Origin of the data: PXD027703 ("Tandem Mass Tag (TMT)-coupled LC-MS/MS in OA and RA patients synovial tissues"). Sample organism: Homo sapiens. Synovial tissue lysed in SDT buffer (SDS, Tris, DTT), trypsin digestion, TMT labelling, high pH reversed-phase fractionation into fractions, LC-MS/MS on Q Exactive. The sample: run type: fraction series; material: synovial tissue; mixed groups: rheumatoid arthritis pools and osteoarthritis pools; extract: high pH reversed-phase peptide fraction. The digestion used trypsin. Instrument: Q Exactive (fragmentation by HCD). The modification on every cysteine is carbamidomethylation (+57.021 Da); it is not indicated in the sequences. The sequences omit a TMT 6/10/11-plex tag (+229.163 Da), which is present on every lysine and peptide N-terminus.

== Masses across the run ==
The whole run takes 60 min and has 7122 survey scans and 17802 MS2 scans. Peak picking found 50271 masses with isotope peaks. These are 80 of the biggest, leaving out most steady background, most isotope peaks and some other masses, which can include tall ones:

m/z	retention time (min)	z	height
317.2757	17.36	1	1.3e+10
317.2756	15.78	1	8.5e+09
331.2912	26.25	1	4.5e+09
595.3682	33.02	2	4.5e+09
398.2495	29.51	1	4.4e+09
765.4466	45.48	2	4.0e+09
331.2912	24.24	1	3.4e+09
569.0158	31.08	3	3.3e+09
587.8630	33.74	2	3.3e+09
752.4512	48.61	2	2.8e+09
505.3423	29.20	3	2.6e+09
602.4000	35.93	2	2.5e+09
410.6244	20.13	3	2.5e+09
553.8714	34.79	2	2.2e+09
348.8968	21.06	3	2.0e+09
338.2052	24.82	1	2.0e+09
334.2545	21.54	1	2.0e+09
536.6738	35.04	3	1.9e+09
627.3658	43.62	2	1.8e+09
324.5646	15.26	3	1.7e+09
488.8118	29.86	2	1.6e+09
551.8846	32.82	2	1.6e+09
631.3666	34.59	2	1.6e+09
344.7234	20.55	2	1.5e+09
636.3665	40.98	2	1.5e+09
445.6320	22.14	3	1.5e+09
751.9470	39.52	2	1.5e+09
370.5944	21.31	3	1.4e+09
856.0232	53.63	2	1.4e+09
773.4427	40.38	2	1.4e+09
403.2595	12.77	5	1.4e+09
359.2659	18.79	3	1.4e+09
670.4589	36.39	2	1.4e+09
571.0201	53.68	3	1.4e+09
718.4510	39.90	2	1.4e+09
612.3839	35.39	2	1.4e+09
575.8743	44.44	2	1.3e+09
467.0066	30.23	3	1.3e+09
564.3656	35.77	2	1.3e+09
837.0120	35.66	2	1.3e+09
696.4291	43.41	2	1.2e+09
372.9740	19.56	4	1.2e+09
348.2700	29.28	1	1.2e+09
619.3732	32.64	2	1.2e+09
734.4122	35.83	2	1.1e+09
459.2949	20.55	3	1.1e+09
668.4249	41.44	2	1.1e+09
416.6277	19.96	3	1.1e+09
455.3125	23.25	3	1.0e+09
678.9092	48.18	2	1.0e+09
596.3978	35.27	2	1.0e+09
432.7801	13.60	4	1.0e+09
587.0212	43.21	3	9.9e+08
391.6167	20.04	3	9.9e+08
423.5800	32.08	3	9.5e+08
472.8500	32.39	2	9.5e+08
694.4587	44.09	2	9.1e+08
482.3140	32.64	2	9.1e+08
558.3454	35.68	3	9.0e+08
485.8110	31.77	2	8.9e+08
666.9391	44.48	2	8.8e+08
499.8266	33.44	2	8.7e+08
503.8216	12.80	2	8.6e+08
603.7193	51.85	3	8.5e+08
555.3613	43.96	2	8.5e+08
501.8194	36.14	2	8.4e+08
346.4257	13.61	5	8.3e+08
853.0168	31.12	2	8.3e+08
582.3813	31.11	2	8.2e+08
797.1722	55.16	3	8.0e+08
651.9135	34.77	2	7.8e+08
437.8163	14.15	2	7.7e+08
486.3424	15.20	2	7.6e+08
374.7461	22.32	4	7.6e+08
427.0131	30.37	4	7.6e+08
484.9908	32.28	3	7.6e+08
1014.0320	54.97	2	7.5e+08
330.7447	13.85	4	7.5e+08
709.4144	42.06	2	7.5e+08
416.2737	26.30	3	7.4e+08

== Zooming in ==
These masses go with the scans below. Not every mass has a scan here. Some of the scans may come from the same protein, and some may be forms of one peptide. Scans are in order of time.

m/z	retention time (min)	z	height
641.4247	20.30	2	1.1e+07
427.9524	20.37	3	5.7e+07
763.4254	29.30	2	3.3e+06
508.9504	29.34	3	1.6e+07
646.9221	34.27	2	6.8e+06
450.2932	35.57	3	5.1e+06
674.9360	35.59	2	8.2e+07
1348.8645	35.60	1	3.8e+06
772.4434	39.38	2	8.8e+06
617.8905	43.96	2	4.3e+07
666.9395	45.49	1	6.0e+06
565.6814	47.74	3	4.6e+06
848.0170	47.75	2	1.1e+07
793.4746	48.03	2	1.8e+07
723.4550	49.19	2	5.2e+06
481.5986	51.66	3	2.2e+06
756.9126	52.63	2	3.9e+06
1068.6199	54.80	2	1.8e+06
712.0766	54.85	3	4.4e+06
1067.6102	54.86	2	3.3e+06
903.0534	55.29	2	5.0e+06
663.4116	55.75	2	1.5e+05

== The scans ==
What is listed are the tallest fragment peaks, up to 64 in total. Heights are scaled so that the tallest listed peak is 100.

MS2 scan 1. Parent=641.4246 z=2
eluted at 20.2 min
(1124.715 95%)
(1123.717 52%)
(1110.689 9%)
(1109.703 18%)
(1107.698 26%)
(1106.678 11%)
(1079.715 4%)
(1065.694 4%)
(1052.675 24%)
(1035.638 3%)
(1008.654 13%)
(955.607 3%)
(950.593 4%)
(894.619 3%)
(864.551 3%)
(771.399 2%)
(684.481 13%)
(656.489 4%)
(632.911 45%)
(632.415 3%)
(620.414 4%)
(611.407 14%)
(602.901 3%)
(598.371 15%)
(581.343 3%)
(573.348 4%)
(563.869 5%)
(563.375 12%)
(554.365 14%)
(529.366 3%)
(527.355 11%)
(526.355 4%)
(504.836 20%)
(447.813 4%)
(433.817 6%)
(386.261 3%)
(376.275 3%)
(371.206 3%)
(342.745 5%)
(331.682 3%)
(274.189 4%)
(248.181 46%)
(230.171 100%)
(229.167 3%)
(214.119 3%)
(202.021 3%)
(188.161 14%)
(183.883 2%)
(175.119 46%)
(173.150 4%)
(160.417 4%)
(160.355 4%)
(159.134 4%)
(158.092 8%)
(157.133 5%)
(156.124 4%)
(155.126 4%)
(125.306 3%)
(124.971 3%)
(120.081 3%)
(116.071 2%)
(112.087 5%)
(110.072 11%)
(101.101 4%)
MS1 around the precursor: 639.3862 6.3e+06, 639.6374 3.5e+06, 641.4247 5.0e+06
Putative IDs:
- PKPINVR (prob. 90%)
Matched peaks:
- 112.087: imm R-NH3
- 158.092: y1-NH3
- 175.119: y1
- 230.171: intact tag
- 274.189: y2
- 371.206: y3-NH3
- 447.813: b4++
- 504.836: b5++
- 554.365: b6++
- 581.343: y5-NH3
- 598.371: y5
- 632.415: precursor-H2O++
- 632.911: precursor-NH3++
- 656.489: a2
- 684.481: b2
- 894.619: b4
- 955.607: y6
- 1008.654: b5

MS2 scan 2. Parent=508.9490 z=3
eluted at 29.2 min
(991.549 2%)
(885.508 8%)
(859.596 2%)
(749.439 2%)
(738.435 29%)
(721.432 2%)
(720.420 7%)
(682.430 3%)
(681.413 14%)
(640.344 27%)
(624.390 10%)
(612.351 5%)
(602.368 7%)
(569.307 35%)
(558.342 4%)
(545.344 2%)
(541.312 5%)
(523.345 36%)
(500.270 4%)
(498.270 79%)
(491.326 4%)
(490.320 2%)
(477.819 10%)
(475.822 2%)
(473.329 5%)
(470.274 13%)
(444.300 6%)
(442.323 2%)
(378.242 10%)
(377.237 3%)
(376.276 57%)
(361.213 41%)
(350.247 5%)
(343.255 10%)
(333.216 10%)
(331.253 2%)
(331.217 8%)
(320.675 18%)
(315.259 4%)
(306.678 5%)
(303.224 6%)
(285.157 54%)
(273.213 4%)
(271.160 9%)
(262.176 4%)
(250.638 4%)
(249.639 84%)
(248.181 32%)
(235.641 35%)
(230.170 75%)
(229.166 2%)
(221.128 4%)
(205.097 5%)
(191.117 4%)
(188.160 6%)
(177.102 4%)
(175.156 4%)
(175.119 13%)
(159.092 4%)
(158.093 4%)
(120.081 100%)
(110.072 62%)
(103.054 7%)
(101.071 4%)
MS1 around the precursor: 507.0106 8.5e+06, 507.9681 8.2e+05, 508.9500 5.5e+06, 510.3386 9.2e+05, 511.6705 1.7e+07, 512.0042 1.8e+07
Putative IDs:
- MHAAFGGTFK (prob. 90%)
Matched peaks:
- 110.072: imm H
- 120.081: imm F
- 177.102: internal FG-CO
- 205.097: internal FG
- 230.170: intact tag
- 249.639: b2++
- 262.176: y2++
- 285.157: b3++
- 320.675: b4++
- 333.216: a1
- 361.213: b1
- 376.276: y1
- 470.274: a2
- 498.270: b2
- 523.345: y2
- 541.312: a3
- 569.307: b3
- 612.351: a4
- 624.390: y3
- 640.344: b4
- 681.413: y4
- 720.420: y5-H2O
- 738.435: y5
- 885.508: y6

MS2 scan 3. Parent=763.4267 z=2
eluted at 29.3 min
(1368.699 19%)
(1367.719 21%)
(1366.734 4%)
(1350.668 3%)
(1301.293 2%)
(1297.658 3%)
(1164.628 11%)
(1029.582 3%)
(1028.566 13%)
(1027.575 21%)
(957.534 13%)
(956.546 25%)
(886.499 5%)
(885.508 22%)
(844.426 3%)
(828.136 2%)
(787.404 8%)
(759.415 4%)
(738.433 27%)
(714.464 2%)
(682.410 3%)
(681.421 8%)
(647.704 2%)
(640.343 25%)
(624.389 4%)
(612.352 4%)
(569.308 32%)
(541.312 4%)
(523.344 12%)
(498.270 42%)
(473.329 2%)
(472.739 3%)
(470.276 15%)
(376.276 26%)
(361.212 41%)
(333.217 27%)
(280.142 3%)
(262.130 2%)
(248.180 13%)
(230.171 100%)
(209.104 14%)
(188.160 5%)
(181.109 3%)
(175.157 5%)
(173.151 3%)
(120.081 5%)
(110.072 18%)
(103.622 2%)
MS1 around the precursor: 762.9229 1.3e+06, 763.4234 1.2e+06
Putative IDs:
- MHAAFGGTFK via the M+1 peak (prob. 99%)
Matched peaks:
- 110.072: imm H
- 120.081: imm F
- 181.109: internal HA-CO
- 209.104: internal HA
- 230.171: intact tag
- 280.142: internal HAA
- 333.217: a1
- 361.212: b1
- 376.276: y1
- 470.276: a2
- 498.270: b2
- 523.344: y2
- 541.312: a3
- 569.308: b3
- 612.352: a4
- 624.389: y3
- 640.343: b4
- 681.421: y4
- 738.433: y5
- 759.415: a5
- 787.404: b5
- 844.426: b6
- 885.508: y6
- 956.546: y7
- 1027.575: y8
- 1164.628: y9

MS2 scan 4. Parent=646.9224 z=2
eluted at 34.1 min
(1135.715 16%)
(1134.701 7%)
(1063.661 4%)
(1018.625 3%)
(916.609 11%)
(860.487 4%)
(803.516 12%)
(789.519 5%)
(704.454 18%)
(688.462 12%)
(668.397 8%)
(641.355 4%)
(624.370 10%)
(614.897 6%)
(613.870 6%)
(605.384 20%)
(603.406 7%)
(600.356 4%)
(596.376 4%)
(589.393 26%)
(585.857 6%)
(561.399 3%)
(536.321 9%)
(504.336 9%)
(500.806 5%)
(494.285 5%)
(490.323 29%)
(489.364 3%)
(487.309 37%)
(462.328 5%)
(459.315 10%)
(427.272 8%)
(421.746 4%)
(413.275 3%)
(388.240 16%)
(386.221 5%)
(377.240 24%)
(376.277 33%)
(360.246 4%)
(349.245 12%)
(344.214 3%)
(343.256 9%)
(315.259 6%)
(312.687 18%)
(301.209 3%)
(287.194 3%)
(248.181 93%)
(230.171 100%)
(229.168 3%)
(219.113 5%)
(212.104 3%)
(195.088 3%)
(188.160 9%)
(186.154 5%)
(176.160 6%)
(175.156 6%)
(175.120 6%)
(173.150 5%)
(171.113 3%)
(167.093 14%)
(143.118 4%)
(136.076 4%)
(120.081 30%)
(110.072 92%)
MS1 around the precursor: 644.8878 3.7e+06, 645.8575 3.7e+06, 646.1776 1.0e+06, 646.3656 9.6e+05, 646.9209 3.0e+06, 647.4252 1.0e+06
Putative IDs:
- FLVVTQK (prob. 99%)
Matched peaks:
- 120.081: imm F
- 230.171: intact tag
- 344.214: y4-NH3++
- 349.245: a1
- 376.277: y1
- 377.240: b1
- 413.275: internal LVVT
- 462.328: a2
- 487.309: y2-NH3
- 490.323: b2
- 504.336: y2
- 561.399: a3
- 589.393: b3
- 605.384: y3
- 688.462: b4
- 704.454: y4
- 803.516: y5
- 916.609: y6

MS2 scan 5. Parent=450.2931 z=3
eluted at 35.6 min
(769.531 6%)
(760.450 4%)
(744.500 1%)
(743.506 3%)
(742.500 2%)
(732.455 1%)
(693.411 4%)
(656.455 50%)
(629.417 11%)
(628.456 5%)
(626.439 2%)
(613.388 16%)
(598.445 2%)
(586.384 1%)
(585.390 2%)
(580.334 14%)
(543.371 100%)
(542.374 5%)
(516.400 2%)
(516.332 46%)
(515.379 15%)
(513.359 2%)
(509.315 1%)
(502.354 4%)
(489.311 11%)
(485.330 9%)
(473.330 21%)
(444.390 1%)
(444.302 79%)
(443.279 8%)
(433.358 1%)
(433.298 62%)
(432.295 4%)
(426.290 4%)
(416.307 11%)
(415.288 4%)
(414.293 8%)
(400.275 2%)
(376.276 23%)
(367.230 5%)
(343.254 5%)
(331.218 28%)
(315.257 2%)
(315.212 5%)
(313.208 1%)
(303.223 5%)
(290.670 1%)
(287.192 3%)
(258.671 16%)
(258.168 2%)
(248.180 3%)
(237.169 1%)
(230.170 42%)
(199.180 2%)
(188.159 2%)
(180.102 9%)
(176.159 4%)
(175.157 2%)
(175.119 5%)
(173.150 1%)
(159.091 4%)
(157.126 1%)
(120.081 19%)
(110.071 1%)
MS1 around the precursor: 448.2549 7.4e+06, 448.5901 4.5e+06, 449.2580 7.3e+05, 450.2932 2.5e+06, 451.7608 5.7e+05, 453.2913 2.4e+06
Putative IDs:
- TLVLLM(ox)GK (prob. 99%)
Matched peaks:
- 230.170: intact tag
- 258.671: y3-CH4SO++
- 290.670: y3++
- 303.223: a1
- 331.218: b1
- 376.276: y1
- 415.288: y2-H2O
- 416.307: a2
- 426.290: b2-H2O
- 433.298: y2
- 444.302: b2
- 515.379: a3
- 516.332: y3-CH4SO
- 543.371: b3
- 580.334: y3
- 628.456: a4
- 629.417: y4-CH4SO
- 656.455: b4
- 693.411: y4
- 742.500: y5-CH4SO

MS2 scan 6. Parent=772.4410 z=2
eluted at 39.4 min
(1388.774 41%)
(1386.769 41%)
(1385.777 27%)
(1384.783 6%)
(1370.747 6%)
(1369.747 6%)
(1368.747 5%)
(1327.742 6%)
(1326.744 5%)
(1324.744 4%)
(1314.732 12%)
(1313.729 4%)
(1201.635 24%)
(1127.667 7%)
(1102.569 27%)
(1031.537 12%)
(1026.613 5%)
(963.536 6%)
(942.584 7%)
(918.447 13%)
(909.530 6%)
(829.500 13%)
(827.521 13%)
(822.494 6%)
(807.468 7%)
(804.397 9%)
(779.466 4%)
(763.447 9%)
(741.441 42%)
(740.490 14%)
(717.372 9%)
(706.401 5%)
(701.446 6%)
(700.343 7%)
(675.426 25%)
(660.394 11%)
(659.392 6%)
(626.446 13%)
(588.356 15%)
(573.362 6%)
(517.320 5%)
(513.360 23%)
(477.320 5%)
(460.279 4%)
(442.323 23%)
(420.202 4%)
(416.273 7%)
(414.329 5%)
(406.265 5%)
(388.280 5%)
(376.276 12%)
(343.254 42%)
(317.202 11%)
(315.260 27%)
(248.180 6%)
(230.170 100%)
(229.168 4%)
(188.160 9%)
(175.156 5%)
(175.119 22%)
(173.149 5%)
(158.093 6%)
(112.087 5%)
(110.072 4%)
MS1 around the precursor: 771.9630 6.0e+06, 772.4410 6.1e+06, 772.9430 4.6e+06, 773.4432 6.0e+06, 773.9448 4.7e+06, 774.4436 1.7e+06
Putative IDs:
- LVALNSPLSGGMR (prob. 99%)
Matched peaks:
- 112.087: imm R-NH3
- 158.093: y1-NH3
- 175.119: y1
- 230.170: intact tag
- 315.260: a1
- 343.254: b1
- 414.329: a2
- 420.202: y4
- 442.323: b2
- 513.360: b3
- 626.446: b4
- 700.343: y7-NH3
- 717.372: y7
- 740.490: b5
- 763.447: precursor-H2O++
- 804.397: y8
- 827.521: b6
- 918.447: y9
- 1031.537: y10
- 1102.569: y11
- 1201.635: y12

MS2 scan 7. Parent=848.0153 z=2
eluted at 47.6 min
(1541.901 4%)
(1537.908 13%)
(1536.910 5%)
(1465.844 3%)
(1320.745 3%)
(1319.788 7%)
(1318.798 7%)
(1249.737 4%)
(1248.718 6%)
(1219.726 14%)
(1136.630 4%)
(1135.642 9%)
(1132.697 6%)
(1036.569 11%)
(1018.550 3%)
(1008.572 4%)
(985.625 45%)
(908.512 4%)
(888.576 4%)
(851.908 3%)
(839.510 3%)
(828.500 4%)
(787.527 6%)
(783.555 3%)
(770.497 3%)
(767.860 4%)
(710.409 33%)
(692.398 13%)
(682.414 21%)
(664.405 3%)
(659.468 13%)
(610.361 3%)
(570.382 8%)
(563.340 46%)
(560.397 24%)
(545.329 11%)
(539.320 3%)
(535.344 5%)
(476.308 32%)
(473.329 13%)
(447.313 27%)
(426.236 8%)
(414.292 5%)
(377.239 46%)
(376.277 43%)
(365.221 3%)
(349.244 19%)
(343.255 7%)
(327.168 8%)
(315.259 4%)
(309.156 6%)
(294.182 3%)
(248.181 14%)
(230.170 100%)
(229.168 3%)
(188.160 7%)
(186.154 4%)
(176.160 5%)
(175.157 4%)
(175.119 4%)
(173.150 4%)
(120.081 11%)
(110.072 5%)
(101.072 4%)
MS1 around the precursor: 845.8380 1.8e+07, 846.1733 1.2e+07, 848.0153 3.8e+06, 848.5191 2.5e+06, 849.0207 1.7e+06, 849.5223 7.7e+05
Putative IDs:
- FVSFPTQVLAK (prob. 99%)
Matched peaks:
- 101.072: imm Q
- 120.081: imm F
- 230.170: intact tag
- 309.156: internal PTQ-H2O
- 327.168: internal PTQ
- 349.244: a1
- 376.277: y1
- 377.239: b1
- 426.236: internal PTQV
- 447.313: y2
- 476.308: b2
- 535.344: a3
- 539.320: internal PTQVL
- 545.329: b3-H2O
- 560.397: y3
- 563.340: b3
- 610.361: y9++
- 659.468: y4
- 682.414: a4
- 692.398: b4-H2O
- 710.409: b4
- 770.497: y5-NH3
- 787.527: y5
- 839.510: precursor-NH3++
- 888.576: y6
- 908.512: b6
- 985.625: y7
- 1008.572: a7
- 1018.550: b7-H2O
- 1036.569: b7
- 1132.697: y8
- 1135.642: b8
- 1219.726: y9
- 1248.718: b9
- 1318.798: y10

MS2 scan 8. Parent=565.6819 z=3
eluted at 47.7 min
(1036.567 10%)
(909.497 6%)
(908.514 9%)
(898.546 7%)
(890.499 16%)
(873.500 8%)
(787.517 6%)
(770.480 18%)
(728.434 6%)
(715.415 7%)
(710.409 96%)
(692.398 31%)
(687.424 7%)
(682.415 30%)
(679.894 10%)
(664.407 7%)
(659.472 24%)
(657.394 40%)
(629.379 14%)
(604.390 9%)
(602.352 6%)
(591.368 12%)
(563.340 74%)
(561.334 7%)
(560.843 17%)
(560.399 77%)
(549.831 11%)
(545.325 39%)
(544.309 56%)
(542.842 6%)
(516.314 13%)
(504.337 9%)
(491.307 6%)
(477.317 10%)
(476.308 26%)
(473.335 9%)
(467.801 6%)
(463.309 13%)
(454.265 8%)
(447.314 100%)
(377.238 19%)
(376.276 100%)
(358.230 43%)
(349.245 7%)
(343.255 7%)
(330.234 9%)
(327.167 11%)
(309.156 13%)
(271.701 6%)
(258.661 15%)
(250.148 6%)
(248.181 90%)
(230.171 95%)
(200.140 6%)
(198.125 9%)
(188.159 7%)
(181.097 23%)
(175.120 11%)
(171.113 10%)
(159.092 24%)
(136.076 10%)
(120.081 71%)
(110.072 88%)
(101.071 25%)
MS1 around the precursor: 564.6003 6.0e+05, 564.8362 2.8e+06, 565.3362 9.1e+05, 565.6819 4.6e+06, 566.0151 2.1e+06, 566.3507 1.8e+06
The same neutral mass as scan 7, at another charge and at about the same time. Shared peaks include scan 7's b4, b6, b7, y1, y2, y3, y4 and y5.
Putative IDs:
- FVSFPTQVLAK (prob. 99%)
Matched peaks:
- 101.071: imm Q
- 120.081: imm F
- 230.171: intact tag
- 309.156: internal PTQ-H2O
- 327.167: internal PTQ
- 330.234: y4++
- 349.245: a1
- 376.276: y1
- 377.238: b1
- 447.314: y2
- 476.308: b2
- 545.325: b3-H2O
- 560.399: y3
- 563.340: b3
- 659.472: y4
- 682.415: a4
- 692.398: b4-H2O
- 710.409: b4
- 787.517: y5
- 890.499: b6-H2O
- 908.514: b6
- 1036.567: b7

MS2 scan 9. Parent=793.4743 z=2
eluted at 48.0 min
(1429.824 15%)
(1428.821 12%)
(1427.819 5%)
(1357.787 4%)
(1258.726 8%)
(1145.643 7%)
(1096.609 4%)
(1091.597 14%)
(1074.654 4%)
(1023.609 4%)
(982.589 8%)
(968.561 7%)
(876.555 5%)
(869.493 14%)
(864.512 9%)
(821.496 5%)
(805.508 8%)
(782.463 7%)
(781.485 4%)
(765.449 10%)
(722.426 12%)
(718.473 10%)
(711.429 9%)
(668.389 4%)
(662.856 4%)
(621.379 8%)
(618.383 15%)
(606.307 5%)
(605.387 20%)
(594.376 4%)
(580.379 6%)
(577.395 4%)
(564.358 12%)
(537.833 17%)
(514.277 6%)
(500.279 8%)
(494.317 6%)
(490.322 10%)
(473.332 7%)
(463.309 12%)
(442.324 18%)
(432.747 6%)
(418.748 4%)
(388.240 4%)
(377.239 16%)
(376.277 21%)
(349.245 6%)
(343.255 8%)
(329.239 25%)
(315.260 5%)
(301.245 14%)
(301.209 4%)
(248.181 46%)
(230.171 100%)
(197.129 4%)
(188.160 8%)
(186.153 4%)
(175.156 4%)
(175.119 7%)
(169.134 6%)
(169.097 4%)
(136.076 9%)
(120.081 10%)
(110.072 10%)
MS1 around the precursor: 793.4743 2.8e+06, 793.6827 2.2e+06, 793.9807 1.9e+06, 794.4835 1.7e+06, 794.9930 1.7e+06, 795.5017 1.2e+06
Putative IDs:
- FLQFVTGTSK (prob. 99%)
Matched peaks:
- 120.081: imm F
- 230.171: intact tag
- 349.245: a1
- 376.277: y1
- 377.239: b1
- 463.309: y2
- 490.322: b2
- 564.358: y3
- 618.383: b3
- 621.379: y4
- 722.426: y5
- 765.449: b4
- 821.496: y6
- 864.512: b5
- 968.561: y7
- 1096.609: y8

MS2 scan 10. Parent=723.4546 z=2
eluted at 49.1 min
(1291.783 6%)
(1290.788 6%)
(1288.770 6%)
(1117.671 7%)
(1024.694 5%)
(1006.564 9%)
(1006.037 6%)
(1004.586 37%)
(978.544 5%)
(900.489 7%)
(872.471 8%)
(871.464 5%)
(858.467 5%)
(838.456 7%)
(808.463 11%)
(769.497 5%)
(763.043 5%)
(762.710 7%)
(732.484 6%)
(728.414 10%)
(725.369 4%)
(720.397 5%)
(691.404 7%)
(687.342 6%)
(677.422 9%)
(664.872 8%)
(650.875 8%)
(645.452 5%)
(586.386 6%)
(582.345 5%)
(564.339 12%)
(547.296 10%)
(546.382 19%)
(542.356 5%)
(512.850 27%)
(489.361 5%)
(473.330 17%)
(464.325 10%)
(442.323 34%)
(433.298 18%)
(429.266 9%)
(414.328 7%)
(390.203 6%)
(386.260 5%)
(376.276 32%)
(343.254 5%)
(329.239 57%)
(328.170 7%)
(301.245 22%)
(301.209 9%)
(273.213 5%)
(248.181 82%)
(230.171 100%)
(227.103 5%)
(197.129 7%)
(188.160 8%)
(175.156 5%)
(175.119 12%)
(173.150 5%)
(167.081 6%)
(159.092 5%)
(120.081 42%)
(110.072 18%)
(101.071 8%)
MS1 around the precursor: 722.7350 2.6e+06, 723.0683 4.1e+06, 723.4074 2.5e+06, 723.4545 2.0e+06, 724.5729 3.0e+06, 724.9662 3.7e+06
Putative IDs:
- VIPVMLMGK (prob. 99%)
Matched peaks:
- 230.171: intact tag
- 301.245: a1
- 328.170: internal PVM
- 329.239: b1
- 376.276: y1
- 414.328: a2
- 433.298: y2
- 442.323: b2
- 564.339: y3
- 677.422: y4
- 808.463: y5
- 1004.586: y7
- 1117.671: y8

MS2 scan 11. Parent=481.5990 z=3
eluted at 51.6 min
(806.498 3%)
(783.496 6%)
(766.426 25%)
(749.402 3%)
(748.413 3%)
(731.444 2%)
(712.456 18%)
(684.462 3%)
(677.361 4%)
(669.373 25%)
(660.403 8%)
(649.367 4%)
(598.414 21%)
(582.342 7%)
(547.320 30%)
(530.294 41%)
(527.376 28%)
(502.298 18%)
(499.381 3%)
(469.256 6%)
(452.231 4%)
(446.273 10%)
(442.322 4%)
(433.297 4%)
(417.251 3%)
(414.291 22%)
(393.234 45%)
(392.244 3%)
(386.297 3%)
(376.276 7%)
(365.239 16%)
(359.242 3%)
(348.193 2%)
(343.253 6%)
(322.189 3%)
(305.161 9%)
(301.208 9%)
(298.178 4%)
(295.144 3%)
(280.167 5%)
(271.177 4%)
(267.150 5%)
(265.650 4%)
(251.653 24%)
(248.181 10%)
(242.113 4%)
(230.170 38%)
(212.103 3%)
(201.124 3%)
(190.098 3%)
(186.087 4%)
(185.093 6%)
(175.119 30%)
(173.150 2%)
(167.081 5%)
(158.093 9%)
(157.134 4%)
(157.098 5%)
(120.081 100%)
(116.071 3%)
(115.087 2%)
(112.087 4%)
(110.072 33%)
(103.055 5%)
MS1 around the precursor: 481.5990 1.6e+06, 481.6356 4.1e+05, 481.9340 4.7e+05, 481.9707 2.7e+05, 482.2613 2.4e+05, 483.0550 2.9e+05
Putative IDs:
- YHFPSLFFR (prob. 99%)
Matched peaks:
- 110.072: imm H
- 112.087: imm R-NH3
- 120.081: imm F
- 157.098: internal PS-CO
- 158.093: y1-NH3
- 167.081: internal PS-H2O
- 175.119: y1
- 185.093: internal PS
- 201.124: internal SL
- 230.170: intact tag
- 265.650: b2++
- 267.150: internal FF-CO
- 280.167: internal PSL-H2O
- 295.144: internal FF
- 298.178: internal PSL
- 305.161: y2-NH3
- 322.189: y2
- 348.193: internal SLF
- 365.239: a1
- 393.234: b1
- 452.231: y3-NH3
- 469.256: y3
- 502.298: a2
- 530.294: b2
- 582.342: y4
- 649.367: a3
- 669.373: y5
- 677.361: b3
- 748.413: y6-H2O
- 749.402: y6-NH3
- 766.426: y6

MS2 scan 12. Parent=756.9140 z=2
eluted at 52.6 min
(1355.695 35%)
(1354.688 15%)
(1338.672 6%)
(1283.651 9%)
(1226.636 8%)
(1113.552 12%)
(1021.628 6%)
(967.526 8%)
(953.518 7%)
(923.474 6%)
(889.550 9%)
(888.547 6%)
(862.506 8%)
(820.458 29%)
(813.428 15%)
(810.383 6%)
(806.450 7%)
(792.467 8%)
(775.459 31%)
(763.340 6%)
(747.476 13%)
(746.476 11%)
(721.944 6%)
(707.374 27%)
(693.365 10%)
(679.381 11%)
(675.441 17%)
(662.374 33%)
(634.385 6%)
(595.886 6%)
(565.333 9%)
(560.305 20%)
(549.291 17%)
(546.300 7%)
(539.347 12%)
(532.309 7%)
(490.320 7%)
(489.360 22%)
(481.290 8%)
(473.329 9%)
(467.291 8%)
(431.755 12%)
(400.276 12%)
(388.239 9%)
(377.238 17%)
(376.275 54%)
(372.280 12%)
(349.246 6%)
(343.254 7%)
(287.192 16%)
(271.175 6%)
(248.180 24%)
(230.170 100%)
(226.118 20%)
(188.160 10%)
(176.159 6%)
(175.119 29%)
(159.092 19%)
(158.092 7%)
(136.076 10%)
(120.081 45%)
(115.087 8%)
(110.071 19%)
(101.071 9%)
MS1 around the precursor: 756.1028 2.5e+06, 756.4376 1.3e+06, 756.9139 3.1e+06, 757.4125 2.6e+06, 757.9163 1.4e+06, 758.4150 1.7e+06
Putative IDs:
- GLCFLFGSNLR (prob. 99%)
Matched peaks:
- 120.081: imm F
- 158.092: y1-NH3
- 175.119: y1
- 230.170: intact tag
- 271.175: y2-NH3
- 287.192: b1
- 372.280: a2
- 400.276: b2
- 532.309: a3
- 546.300: y5
- 560.305: b3
- 679.381: a4
- 693.365: y6
- 707.374: b4
- 792.467: a5
- 806.450: y7
- 820.458: b5
- 953.518: y8
- 967.526: b6
- 1113.552: y9
- 1226.636: y10

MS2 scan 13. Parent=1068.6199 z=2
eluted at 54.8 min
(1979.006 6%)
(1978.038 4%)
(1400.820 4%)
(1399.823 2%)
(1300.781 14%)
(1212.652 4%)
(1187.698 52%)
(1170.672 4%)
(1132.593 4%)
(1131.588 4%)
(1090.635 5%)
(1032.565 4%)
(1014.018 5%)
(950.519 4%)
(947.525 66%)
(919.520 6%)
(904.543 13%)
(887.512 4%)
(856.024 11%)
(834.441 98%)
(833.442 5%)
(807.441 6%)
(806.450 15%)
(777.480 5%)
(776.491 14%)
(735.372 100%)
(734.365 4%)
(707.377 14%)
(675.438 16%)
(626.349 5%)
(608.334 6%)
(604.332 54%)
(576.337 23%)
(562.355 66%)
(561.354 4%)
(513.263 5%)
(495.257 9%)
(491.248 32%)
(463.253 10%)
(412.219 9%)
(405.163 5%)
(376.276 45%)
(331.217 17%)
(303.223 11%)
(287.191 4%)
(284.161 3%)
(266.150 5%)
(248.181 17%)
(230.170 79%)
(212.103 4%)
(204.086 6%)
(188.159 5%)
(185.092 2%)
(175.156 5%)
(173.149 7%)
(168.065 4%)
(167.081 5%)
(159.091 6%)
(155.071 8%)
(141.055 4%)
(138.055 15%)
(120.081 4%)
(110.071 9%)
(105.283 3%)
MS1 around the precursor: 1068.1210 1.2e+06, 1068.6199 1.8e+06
Putative IDs:
- TCLMVLPSVQTIWK via the M+2 peak (prob. 99%)
Matched peaks:
- 159.091: imm W
- 167.081: internal PS-H2O
- 185.092: internal PS
- 230.170: intact tag
- 266.150: internal PSV-H2O
- 284.161: internal PSV
- 303.223: a1
- 331.217: b1
- 376.276: y1
- 405.163: internal CLM
- 412.219: internal PSVQ
- 463.253: a2
- 491.248: b2
- 513.263: internal PSVQT
- 562.355: y2
- 576.337: a3
- 604.332: b3
- 626.349: internal PSVQTI
- 675.438: y3
- 707.377: a4
- 735.372: b4
- 776.491: y4
- 806.450: a5
- 834.441: b5
- 887.512: y5-NH3
- 904.543: y5
- 947.525: b6
- 1090.635: y7
- 1170.672: y8-NH3
- 1187.698: y8
- 1300.781: y9

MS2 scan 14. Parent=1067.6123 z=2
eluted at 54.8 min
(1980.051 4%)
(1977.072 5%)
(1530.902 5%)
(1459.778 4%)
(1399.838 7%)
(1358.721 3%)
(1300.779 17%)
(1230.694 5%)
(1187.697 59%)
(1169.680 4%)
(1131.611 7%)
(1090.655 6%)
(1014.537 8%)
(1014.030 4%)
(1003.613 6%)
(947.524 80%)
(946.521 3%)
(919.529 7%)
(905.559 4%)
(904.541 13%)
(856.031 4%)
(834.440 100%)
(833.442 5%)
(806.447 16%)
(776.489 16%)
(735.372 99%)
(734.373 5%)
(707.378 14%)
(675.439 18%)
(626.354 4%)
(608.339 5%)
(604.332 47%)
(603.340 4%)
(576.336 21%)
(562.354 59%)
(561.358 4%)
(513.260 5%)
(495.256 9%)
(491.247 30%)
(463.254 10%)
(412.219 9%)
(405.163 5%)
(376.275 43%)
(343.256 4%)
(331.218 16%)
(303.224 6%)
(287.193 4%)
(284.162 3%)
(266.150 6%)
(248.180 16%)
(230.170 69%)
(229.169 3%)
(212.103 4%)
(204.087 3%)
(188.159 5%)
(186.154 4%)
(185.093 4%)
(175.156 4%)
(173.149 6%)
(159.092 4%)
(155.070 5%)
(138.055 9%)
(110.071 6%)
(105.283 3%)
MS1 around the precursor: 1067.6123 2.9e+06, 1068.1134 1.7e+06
Putative IDs:
- TCLMVLPSVQTIWK (prob. 99%)
Matched peaks:
- 159.092: imm W
- 185.093: internal PS
- 230.170: intact tag
- 266.150: internal PSV-H2O
- 284.162: internal PSV
- 303.224: a1
- 331.218: b1
- 376.275: y1
- 405.163: internal CLM
- 412.219: internal PSVQ
- 463.254: a2
- 491.247: b2
- 562.354: y2
- 576.336: a3
- 604.332: b3
- 626.354: internal PSVQTI
- 675.439: y3
- 707.378: a4
- 735.372: b4
- 776.489: y4
- 806.447: a5
- 834.440: b5
- 904.541: y5
- 919.529: a6
- 947.524: b6
- 1003.613: y6
- 1090.655: y7
- 1131.611: b8
- 1169.680: y8-H2O
- 1187.697: y8
- 1300.779: y9
- 1399.838: y10
- 1459.778: b11
- 1530.902: y11

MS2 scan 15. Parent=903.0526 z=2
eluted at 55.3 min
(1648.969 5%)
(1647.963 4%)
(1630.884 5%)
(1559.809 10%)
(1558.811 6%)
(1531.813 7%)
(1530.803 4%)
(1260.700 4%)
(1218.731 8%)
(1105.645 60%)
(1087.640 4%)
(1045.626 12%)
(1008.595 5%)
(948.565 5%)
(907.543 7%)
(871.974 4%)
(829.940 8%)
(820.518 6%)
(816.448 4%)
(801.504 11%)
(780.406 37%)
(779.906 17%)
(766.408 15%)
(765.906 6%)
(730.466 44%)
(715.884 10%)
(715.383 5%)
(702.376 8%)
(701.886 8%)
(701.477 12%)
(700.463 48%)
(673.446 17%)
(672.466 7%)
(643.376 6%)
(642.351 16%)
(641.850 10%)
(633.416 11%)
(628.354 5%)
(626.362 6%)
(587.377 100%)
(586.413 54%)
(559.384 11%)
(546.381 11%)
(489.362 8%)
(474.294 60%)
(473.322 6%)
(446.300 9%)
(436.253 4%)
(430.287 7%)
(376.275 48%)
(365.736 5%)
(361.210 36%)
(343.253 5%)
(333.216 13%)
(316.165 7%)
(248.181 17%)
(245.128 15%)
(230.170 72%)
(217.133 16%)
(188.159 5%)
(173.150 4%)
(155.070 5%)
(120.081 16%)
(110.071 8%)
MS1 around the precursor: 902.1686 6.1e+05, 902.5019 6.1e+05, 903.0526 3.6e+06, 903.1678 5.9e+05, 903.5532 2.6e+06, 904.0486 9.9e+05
Putative IDs:
- MLLIPTSFSPLK (prob. 99%)
Matched peaks:
- 120.081: imm F
- 230.170: intact tag
- 333.216: a1
- 361.210: b1
- 376.275: y1
- 446.300: a2
- 474.294: b2
- 489.362: y2
- 559.384: a3
- 586.413: y3
- 587.377: b3
- 672.466: a4
- 673.446: y4
- 700.463: b4
- 820.518: y5
- 907.543: y6
- 1008.595: y7
- 1087.640: y8-H2O
- 1105.645: y8
- 1218.731: y9

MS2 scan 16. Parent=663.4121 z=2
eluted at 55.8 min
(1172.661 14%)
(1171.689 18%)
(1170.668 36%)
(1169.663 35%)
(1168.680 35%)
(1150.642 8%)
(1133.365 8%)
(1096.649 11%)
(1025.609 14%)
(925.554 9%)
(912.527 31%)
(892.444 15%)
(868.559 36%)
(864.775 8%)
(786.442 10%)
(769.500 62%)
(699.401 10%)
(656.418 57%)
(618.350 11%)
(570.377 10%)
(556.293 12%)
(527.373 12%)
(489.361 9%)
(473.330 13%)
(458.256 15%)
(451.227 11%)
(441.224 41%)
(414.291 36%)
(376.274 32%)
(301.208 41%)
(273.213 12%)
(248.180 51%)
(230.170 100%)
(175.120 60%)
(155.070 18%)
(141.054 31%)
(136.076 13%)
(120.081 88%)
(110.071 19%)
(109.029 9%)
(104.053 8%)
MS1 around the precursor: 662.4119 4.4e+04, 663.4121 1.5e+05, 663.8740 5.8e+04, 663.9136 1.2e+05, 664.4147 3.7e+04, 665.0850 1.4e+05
Putative IDs:
- ALLELVPWR (prob. 99%)
Matched peaks:
- 175.120: y1
- 230.170: intact tag
- 273.213: a1
- 301.208: b1
- 414.291: b2
- 441.224: y3-NH3
- 458.256: y3
- 527.373: b3
- 656.418: b4
- 769.500: b5
- 868.559: b6
- 912.527: y7
- 1025.609: y8

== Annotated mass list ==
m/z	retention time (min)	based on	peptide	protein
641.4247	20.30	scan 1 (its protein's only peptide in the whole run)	PKPINVR	RDX (or a close relative) (rests on one peptide)
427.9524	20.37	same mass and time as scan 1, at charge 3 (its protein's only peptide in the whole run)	PKPINVR	RDX (or a close relative) (rests on one peptide)
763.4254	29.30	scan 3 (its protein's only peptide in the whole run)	MHAAFGGTFK via the M+1 peak	PLTP (rests on one peptide)
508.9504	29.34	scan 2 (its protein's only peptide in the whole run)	MHAAFGGTFK	PLTP (rests on one peptide)
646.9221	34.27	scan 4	FLVVTQK	HUWE1
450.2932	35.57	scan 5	TLVLLM(ox)GK	PFN1
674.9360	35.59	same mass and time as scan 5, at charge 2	TLVLLM(ox)GK	PFN1
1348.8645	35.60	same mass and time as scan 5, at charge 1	TLVLLM(ox)GK	PFN1
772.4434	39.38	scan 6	LVALNSPLSGGMR	COL18A1
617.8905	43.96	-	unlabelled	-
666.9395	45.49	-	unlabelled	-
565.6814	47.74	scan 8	FVSFPTQVLAK	SLC35B2
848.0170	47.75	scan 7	FVSFPTQVLAK	SLC35B2
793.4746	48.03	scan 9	FLQFVTGTSK	HUWE1
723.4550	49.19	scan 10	VIPVMLMGK	SLC35B2
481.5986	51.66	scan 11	YHFPSLFFR	COL18A1
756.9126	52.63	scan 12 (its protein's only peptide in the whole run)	GLCFLFGSNLR	ITGAM (rests on one peptide)
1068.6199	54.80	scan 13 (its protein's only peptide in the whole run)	TCLMVLPSVQTIWK via the M+2 peak	CAV2 (rests on one peptide)
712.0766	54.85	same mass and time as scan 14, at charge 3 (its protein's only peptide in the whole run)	TCLMVLPSVQTIWK	CAV2 (rests on one peptide)
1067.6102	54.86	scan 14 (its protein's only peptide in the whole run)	TCLMVLPSVQTIWK	CAV2 (rests on one peptide)
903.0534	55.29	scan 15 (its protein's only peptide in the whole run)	MLLIPTSFSPLK	NIPSNAP3A (rests on one peptide)
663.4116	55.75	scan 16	ALLELVPWR	MACF1 (or a close relative)

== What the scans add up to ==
- Scans 4 and 9: 2 peptides of E3 ubiquitin-protein ligase HUWE1 (HUWE1, Q7Z6Z7). These scans cover residues 1241-1247 and 4296-4305 of its 4374 residues.
- Scans 6 and 11: 2 peptides of Collagen alpha-1(XVIII) chain (COL18A1, P39060). These scans cover residues 497-505 and 1583-1595 of its 1754 residues.
- Scans 7, 8 and 10: 2 peptides of Adenosine 3'-phospho 5'-phosphosulfate transporter 1 (SLC35B2, Q8TB61). These scans cover residues 206-216 and 220-228 of its 432 residues.